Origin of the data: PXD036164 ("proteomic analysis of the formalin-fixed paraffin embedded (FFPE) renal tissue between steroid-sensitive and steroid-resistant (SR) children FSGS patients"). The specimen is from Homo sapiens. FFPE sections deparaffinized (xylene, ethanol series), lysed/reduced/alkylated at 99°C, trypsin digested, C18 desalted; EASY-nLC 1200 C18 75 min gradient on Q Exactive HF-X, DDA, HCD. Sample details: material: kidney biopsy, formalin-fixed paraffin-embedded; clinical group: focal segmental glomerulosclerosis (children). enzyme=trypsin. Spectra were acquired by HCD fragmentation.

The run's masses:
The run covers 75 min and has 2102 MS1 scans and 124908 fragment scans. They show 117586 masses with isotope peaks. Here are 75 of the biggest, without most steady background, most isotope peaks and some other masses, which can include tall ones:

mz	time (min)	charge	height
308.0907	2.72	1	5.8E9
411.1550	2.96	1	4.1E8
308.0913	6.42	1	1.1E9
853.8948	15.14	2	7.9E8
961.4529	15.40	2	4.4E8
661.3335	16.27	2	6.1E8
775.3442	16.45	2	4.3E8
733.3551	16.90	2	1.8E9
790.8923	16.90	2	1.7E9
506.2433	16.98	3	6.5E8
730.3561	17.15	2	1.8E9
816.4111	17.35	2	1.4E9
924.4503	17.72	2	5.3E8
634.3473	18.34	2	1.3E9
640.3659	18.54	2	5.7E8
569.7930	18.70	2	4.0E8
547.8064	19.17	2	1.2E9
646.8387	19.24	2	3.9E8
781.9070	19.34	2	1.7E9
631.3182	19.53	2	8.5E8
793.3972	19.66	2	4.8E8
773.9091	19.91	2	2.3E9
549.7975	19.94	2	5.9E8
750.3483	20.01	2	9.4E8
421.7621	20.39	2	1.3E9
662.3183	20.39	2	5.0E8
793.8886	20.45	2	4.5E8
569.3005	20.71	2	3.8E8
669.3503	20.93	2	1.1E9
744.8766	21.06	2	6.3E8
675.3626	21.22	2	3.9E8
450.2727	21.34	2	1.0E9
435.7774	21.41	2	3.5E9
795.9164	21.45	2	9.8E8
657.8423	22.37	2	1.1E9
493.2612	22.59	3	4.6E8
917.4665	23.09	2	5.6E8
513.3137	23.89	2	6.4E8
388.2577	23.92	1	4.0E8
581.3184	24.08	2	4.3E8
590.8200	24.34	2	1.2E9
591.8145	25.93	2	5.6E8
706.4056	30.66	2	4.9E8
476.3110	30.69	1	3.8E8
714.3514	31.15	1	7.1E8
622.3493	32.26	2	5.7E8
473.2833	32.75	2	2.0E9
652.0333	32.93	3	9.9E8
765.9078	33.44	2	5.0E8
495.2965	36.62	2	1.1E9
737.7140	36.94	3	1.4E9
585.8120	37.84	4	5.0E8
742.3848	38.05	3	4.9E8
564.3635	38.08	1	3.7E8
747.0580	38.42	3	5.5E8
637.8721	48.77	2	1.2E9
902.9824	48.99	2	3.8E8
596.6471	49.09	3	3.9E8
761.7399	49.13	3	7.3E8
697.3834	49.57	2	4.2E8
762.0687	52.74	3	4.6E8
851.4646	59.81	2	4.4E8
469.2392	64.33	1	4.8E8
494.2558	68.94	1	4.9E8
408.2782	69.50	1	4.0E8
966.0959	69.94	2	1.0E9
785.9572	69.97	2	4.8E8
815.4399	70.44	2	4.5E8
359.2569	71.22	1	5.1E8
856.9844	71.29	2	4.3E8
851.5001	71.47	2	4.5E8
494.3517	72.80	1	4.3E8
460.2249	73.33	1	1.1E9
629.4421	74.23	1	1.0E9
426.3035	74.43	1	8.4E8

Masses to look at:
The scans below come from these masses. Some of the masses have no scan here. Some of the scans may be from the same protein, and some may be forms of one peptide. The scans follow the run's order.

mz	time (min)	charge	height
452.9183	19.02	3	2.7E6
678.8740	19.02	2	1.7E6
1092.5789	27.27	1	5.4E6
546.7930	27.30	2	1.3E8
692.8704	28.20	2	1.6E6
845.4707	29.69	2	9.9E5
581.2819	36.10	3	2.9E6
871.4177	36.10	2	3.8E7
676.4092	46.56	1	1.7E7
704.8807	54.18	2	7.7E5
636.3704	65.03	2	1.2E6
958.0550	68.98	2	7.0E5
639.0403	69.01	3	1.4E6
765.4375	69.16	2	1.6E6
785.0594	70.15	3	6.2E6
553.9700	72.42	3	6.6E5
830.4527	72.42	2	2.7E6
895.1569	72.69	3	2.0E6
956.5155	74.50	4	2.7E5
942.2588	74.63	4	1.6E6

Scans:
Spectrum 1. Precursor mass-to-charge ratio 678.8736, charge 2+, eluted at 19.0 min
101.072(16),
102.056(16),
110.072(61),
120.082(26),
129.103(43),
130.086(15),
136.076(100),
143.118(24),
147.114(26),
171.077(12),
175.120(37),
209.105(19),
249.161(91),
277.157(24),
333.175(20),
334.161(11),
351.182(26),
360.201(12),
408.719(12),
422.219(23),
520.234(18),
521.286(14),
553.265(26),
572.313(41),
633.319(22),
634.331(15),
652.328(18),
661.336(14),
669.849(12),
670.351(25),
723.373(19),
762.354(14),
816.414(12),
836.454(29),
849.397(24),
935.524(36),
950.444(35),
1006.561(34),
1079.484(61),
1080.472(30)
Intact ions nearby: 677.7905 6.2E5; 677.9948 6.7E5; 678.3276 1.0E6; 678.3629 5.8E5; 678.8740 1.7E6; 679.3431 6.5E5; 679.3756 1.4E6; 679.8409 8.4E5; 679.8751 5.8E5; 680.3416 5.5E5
Proposed sequence: VNHAVLAVGYGEK (confidence 99%)
Protein: Pro-cathepsin H (CTSH, P09668)
Assignments:
y(1) 147.11
y(3) 333.18
y(5) 553.27
y(6) 652.33
y(7) 723.37
y(8) 836.45
y(9) 935.52
y(10) 1006.56
y(11)(2+) 572.31
b(3) 351.18
b(4) 422.22
b(5) 521.29
y(1)-18 129.10
y(1)-17 130.09
y(6)-18 634.33
p-17(2+) 670.35
internal HA 209.11
E immonium 102.06
H immonium 110.07
Y immonium 136.08

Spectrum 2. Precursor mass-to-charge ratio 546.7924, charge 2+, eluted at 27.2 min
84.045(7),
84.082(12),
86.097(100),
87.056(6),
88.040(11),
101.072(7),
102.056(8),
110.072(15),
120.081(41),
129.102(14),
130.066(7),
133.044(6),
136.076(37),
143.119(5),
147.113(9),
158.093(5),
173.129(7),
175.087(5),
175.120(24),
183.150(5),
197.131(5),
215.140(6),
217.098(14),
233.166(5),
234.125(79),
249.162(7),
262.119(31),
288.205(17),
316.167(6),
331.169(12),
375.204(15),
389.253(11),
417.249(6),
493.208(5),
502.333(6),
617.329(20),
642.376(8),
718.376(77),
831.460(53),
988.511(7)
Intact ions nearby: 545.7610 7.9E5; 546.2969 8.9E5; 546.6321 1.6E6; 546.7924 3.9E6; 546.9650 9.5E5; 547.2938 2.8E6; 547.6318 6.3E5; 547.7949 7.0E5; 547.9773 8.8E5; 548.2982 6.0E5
Proposed sequence: NFITAEELR (confidence 99%)
Protein: Alpha-actinin-4 (ACTN4, O43707)
Assignments:
y(1) 175.12
y(2) 288.21
y(3) 417.25
y(5) 617.33
y(6) 718.38
y(7) 831.46
b(2) 262.12
b(3) 375.20
y(1)-17 158.09
a(1) 87.06
a(2) 234.13
internal IT-18 197.13
internal IT 215.14
E-18 immonium 84.05
L/I immonium 86.10
E immonium 102.06
F immonium 120.08

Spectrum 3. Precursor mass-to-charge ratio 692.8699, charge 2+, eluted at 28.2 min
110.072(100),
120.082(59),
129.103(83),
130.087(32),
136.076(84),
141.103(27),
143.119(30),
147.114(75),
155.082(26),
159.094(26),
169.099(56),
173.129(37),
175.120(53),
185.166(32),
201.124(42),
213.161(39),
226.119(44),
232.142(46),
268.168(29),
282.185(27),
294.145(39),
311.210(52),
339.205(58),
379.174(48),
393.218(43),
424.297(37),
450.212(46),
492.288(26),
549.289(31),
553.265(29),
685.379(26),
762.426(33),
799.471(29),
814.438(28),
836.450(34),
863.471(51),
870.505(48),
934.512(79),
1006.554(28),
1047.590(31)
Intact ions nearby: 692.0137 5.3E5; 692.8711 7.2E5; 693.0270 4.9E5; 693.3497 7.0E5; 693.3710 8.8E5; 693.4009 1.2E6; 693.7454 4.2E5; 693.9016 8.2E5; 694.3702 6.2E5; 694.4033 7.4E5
Proposed sequence: (fo)-VNHAVLAVGYGEK (confidence 30%)
Protein: Pro-cathepsin H (CTSH, P09668), if the peptide is right
Assignments:
y(1) 147.11
y(5) 553.27
y(8) 836.45
y(10) 1006.55
b(3) 379.17
b(4) 450.21
y(1)-18 129.10
y(1)-17 130.09
H immonium 110.07
Y immonium 136.08

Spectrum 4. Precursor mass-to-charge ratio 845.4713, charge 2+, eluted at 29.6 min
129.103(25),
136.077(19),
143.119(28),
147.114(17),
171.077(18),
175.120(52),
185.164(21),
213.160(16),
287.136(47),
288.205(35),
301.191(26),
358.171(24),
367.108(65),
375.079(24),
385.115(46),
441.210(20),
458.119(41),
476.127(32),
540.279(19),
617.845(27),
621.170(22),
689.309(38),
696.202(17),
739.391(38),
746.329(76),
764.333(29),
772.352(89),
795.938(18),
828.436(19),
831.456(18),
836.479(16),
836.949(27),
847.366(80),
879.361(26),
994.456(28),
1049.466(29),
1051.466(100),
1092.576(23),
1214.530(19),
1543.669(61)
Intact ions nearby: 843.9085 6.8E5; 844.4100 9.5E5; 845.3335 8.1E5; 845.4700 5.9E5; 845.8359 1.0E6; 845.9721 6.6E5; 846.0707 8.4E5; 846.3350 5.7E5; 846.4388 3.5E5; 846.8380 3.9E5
Proposed sequence: none found

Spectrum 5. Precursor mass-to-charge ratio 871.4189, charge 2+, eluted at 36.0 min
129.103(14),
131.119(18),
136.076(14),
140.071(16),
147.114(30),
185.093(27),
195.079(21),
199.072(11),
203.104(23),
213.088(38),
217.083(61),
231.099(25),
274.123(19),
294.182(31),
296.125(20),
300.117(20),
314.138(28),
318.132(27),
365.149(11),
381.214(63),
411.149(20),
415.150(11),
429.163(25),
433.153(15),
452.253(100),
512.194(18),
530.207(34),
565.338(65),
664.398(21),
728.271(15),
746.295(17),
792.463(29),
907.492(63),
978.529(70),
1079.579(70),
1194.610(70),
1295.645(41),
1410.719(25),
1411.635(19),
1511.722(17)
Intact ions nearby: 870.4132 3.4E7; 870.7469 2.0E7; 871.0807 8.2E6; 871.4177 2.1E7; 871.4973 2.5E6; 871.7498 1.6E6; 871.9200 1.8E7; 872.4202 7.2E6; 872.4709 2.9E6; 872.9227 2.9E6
Proposed sequence: ETTDTDTADQVIASFK (confidence 99%)
Protein: Alpha-actinin-4 (ACTN4, O43707)
Assignments:
y(1) 147.11
y(2) 294.18
y(3) 381.21
y(4) 452.25
y(5) 565.34
y(6) 664.40
y(7) 792.46
y(8) 907.49
y(9) 978.53
y(10) 1079.58
y(11) 1194.61
y(12) 1295.65
y(14) 1511.72
b(2) 231.10
y(1)-18 129.10
b(2)-18 213.09
b(3)-18 314.14
b(4)-18 429.16
b(5)-18 530.21
b(7)-18 746.30
a(2) 203.10
internal TD-18 199.07
internal TD 217.08
internal TTD 318.13

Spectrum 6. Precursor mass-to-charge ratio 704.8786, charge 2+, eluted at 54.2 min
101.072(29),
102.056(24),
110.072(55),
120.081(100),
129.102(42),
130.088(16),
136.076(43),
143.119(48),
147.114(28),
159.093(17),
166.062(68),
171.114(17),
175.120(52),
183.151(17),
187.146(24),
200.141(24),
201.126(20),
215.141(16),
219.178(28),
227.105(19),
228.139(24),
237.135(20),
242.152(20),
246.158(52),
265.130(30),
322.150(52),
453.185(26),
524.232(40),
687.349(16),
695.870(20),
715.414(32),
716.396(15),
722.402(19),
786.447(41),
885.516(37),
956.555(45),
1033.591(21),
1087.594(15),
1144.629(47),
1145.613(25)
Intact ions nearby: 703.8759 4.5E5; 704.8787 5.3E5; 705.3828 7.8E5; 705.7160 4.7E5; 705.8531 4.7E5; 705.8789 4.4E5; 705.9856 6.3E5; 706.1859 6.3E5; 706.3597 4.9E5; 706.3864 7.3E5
Proposed sequence: (fo)-HVGMAVAGLLADAR (confidence 90%)
Protein: Proteasome subunit alpha type-3 (PSMA3, P25788)
Assignments:
y(1) 175.12
y(2) 246.16
y(7) 715.41
y(8) 786.45
y(9) 885.52
y(10) 956.56
y(11) 1087.59
y(12) 1144.63
b(1) 166.06
b(2) 265.13
b(3) 322.15
b(4) 453.19
b(5) 524.23
a(2) 237.14
p-18(2+) 695.87
internal AV-28 143.12
internal AV 171.11
internal AVA 242.15
H immonium 110.07

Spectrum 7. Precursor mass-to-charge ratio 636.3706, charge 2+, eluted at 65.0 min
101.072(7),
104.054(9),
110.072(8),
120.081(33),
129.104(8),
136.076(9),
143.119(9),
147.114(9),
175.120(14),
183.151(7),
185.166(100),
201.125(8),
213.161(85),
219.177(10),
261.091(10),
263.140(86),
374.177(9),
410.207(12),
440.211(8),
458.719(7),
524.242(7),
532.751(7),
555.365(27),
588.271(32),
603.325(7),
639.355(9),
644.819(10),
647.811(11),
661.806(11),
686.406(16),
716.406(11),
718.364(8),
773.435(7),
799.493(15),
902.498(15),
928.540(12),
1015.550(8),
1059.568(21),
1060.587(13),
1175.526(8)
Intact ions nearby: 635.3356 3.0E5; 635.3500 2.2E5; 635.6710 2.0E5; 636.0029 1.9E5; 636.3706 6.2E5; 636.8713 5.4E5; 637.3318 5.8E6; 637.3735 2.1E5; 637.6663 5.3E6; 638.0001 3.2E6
Proposed sequence: LVMELMPIGLR (confidence 99%)
Protein: Sodium/mannose cotransporter SLC5A10 (SLC5A10, A0PJK1)
Assignments:
y(1) 175.12
y(5) 555.37
y(6) 686.41
y(7) 799.49
y(8) 928.54
y(9) 1059.57
b(2) 213.16
a(2) 185.17
internal ME 261.09
internal MEL 374.18
M immonium 104.05

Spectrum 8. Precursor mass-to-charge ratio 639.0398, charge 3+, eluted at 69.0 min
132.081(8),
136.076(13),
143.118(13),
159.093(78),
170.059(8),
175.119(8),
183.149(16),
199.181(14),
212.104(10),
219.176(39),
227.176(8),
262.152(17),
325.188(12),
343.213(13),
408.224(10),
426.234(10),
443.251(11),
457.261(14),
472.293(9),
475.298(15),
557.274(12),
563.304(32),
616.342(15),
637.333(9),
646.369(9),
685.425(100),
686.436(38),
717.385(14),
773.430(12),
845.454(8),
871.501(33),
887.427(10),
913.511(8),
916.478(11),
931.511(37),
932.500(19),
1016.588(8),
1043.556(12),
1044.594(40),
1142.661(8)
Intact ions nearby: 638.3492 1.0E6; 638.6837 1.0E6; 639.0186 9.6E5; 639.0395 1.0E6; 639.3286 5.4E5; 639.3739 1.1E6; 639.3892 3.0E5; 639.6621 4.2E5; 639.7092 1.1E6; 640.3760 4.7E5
Proposed sequence: K(me)FIC(cam)PLTGLWPINTLK (confidence 40%)
Protein: Beta-2-glycoprotein 1 (APOH, P02749), if the peptide is right
Assignments:
y(6) 685.43
y(6)(2+) 343.21
y(7) 871.50
y(10) 1142.66
b(4) 563.30
b(6) 773.43
b(8) 931.51
b(9) 1044.59
b(8)-18 913.51
b(8)-18(2+) 457.26
internal PIN 325.19
internal PINT 426.23
W immonium 159.09

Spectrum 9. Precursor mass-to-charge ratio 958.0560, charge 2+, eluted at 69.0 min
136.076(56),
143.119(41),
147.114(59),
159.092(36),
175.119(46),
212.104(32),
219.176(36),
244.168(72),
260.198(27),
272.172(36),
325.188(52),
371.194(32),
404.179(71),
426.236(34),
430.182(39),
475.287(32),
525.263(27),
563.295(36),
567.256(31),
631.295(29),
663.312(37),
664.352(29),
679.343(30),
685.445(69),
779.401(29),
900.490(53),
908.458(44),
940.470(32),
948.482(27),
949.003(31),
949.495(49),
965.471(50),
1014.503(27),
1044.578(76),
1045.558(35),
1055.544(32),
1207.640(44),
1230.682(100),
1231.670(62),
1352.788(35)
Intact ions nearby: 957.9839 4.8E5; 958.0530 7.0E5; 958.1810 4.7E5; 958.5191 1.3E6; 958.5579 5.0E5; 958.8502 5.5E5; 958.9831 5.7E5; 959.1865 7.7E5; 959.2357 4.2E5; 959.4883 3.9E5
Proposed sequence: K(me)FIC(cam)PLTGLWPINTLK (confidence 40%)
Protein: Beta-2-glycoprotein 1 (APOH, P02749), if the peptide is right
Assignments:
y(1) 147.11
y(2) 260.20
y(4) 475.29
y(12) 1352.79
b(4) 563.30
b(9) 1044.58
b(10) 1230.68
b(11)(2+) 664.35
b(2)-18 272.17
internal PIN 325.19
internal PINT 426.24
W immonium 159.09

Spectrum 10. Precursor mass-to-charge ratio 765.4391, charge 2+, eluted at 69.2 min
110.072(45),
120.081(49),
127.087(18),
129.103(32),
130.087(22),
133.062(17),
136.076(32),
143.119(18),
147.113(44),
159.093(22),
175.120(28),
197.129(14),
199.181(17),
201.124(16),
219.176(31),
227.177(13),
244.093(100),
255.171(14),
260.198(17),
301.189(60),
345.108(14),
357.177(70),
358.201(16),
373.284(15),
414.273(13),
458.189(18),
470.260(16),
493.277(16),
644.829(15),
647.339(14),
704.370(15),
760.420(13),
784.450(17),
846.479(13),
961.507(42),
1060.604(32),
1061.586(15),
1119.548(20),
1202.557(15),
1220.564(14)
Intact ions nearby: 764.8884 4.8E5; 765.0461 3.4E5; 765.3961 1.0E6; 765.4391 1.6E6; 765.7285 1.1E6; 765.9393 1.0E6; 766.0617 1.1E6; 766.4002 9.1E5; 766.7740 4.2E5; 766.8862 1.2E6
Proposed sequence: DQLIYLLEQLPGK (confidence 99%)
Protein: Vacuolar protein sorting-associated protein 33B (VPS33B, Q9H267)
Assignments:
y(1) 147.11
y(3) 301.19
y(4) 414.27
y(7) 784.45
y(9) 1060.60
b(2) 244.09
b(3) 357.18
b(4) 470.26
y(1)-18 129.10
y(1)-17 130.09
internal LI-28 199.18
internal LI 227.18
Y immonium 136.08

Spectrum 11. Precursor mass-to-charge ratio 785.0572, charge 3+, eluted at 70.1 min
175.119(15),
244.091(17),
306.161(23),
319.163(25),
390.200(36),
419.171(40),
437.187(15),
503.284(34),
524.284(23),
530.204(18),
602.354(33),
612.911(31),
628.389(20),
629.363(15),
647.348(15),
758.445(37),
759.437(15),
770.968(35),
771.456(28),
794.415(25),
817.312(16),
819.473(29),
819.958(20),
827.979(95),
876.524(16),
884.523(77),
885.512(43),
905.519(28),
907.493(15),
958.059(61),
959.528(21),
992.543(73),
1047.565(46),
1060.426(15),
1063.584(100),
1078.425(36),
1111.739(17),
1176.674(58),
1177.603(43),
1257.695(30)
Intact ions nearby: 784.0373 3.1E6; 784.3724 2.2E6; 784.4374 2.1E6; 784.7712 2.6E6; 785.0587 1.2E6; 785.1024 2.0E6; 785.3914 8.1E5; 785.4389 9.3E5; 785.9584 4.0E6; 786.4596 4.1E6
Proposed sequence: ETTDTDTADQVIASFK(fo)VLAGDK (confidence 40%)
Protein: Alpha-actinin-4 (ACTN4, O43707), if the peptide is right
Assignments:
y(3) 319.16
y(4) 390.20
y(5) 503.28
y(6) 602.35
y(7) 758.45
y(8) 905.52
y(9) 992.54
y(10) 1063.58
y(11) 1176.67
b(10) 1078.43
y(12)-18(2+) 629.36

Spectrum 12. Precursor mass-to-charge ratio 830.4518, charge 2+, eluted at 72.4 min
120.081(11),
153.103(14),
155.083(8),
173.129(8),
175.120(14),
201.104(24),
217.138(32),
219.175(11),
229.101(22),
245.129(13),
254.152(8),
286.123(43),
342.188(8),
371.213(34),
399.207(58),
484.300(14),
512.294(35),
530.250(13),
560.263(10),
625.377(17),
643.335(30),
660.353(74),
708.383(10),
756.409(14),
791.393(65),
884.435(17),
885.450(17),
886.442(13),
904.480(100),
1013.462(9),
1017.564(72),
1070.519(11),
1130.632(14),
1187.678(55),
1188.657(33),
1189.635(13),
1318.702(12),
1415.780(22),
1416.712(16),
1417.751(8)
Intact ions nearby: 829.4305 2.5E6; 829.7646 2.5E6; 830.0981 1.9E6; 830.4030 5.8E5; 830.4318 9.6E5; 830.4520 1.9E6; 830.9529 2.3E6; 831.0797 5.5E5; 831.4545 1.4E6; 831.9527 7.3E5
Proposed sequence: MLPMGLIIMPGMISR (confidence 99%)
Protein: Sodium/mannose cotransporter SLC5A10 (SLC5A10, A0PJK1)
Assignments:
y(1) 175.12
y(6) 660.35
y(7) 791.39
y(8) 904.48
y(9) 1017.56
y(10) 1130.63
y(11) 1187.68
y(12) 1318.70
y(13) 1415.78
y(13)(2+) 708.38
b(2) 245.13
b(3) 342.19
b(5) 530.25
b(6) 643.34
b(7) 756.41
a(2) 217.14
internal PG 155.08
internal PM 229.10
internal PMG 286.12
internal LPMG 399.21
internal PMGLI 512.29
internal PMGLII 625.38

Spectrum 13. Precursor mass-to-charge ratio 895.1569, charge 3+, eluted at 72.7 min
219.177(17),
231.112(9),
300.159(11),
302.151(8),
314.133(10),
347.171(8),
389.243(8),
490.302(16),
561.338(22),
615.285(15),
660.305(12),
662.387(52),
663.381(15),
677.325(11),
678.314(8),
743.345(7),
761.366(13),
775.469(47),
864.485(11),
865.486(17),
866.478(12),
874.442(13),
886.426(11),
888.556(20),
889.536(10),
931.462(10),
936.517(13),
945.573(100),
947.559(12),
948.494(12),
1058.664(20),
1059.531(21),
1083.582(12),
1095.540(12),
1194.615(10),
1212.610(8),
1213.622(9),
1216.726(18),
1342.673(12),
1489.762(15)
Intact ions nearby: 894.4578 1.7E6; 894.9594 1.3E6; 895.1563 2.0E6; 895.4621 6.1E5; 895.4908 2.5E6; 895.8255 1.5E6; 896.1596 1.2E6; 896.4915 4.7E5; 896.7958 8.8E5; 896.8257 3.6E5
Proposed sequence: SAAGYNLTGLFVGSEGTLGLITATTLR (confidence 99%)
Protein: Probable D-lactate dehydrogenase, mitochondrial (LDHD, Q86WU2)
Assignments:
y(3) 389.24
y(4) 490.30
y(5) 561.34
y(6) 662.39
y(7) 775.47
y(8) 888.56
y(9) 945.57
y(10) 1058.66
y(12) 1216.73
b(7) 677.33
b(10) 948.49
b(11) 1095.54
b(12) 1194.62
b(7)-17 660.31
b(10)-17 931.46

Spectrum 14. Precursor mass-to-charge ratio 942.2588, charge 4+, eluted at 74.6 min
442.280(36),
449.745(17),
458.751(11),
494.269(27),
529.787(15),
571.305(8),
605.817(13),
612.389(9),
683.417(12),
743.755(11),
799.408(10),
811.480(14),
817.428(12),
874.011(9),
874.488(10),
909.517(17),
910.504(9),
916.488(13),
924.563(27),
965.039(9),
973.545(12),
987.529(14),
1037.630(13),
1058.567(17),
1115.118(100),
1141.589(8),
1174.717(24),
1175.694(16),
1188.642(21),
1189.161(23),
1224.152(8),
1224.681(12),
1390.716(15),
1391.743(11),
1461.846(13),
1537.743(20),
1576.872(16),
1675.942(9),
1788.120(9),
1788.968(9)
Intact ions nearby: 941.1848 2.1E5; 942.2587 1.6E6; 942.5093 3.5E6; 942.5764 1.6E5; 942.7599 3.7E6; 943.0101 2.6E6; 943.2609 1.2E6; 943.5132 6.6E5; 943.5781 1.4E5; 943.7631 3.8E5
Proposed sequence: LHPAPEATVAATC(cam)AFPSVQAAVDSTVHILQAAVPVAR (confidence 99%)
Protein: Probable D-lactate dehydrogenase, mitochondrial (LDHD, Q86WU2)
Assignments:
y(4) 442.28
y(6) 612.39
y(7) 683.42
y(8) 811.48
y(9) 924.56
y(10) 1037.63
y(11) 1174.72
y(14) 1461.85
y(15) 1576.87
y(16) 1675.94
y(17)(2+) 874.01
y(18)(2+) 909.52
y(19)(2+) 973.55
y(22)(2+) 1115.12
y(22)(3+) 743.76
y(23)(2+) 1188.64
y(24)(2+) 1224.15
b(8) 817.43
b(9) 916.49
b(9)(2+) 458.75
b(10) 987.53
b(10)(2+) 494.27
b(11) 1058.57
b(11)(2+) 529.79
b(15) 1537.74
y(19)-17(2+) 965.04
b(8)-18 799.41
b(9)-18(2+) 449.75
b(12)-18 1141.59
b(12)-18(2+) 571.31

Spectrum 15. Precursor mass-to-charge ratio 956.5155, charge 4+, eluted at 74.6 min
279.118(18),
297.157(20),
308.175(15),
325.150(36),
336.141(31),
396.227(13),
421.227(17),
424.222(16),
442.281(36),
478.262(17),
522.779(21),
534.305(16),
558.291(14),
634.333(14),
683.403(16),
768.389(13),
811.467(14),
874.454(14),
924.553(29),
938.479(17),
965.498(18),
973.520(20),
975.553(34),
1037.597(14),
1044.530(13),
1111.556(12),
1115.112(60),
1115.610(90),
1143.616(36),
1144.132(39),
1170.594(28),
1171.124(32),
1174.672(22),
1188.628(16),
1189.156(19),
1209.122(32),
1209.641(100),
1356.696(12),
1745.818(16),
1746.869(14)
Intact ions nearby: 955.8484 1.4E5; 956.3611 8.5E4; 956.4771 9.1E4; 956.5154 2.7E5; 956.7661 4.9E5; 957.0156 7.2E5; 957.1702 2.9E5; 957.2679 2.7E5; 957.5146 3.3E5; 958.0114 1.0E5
Proposed sequence: LH(cam)PAPEATVAATC(cam)AFPSVQAAVDSTVHILQAAVPVAR (confidence 25%); (cam)-LHPAPEATVAATC(cam)AFPSVQAAVDSTVHILQAAVPVAR (confidence 15%)
Protein: Probable D-lactate dehydrogenase, mitochondrial (LDHD, Q86WU2), if the peptide is right
Assignments under the best match:
y(4) 442.28
y(8) 811.47
y(9) 924.55
y(22)(2+) 1115.11
b(2) 308.18
b(8) 874.45
b(9) 973.52
b(10) 1044.53
b(10)(2+) 522.78
b(11)(2+) 558.29
b(9)-18(2+) 478.26
y(22)(2+) iso1 1115.61

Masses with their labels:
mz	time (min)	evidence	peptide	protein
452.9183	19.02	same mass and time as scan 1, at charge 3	VNHAVLAVGYGEK	CTSH
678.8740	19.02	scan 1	VNHAVLAVGYGEK	CTSH
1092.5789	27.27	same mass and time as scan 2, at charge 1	NFITAEELR	ACTN4
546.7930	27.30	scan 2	NFITAEELR	ACTN4
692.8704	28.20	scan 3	(fo)-VNHAVLAVGYGEK (only a guess)	CTSH, if the peptide is right
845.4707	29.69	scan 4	unlabelled	-
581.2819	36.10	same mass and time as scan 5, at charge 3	ETTDTDTADQVIASFK	ACTN4
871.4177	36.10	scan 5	ETTDTDTADQVIASFK	ACTN4
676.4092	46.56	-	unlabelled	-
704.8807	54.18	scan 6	(fo)-HVGMAVAGLLADAR	PSMA3
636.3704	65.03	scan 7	LVMELMPIGLR	SLC5A10
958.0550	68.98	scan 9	K(me)FIC(cam)PLTGLWPINTLK (only a guess)	APOH, if the peptide is right
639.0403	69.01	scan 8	K(me)FIC(cam)PLTGLWPINTLK (only a guess)	APOH, if the peptide is right
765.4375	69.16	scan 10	DQLIYLLEQLPGK	VPS33B
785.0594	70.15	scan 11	ETTDTDTADQVIASFK(fo)VLAGDK (only a guess)	ACTN4, if the peptide is right
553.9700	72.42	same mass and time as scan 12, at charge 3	MLPMGLIIMPGMISR	SLC5A10
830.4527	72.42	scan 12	MLPMGLIIMPGMISR	SLC5A10
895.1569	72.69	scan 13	SAAGYNLTGLFVGSEGTLGLITATTLR	LDHD
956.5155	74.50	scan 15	LH(cam)PAPEATVAATC(cam)AFPSVQAAVDSTVHILQAAVPVAR (only a guess)	LDHD, if the peptide is right
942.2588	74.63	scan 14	LHPAPEATVAATC(cam)AFPSVQAAVDSTVHILQAAVPVAR	LDHD

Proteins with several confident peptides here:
- Scans 2 and 5: 2 peptides of Alpha-actinin-4 (ACTN4, O43707). These scans cover residues 838-853 and 860-868 of its 911 residues. Scan 11 may belong here too.
- Scans 7 and 12: 2 peptides of Sodium/mannose cotransporter SLC5A10 (SLC5A10, A0PJK1). These scans cover residues 309-323 and 356-366 of its 596 residues.
- Scans 13 and 14: 2 peptides of Probable D-lactate dehydrogenase, mitochondrial (LDHD, Q86WU2). These scans cover residues 235-298 of its 507 residues. Scan 15 may belong here too.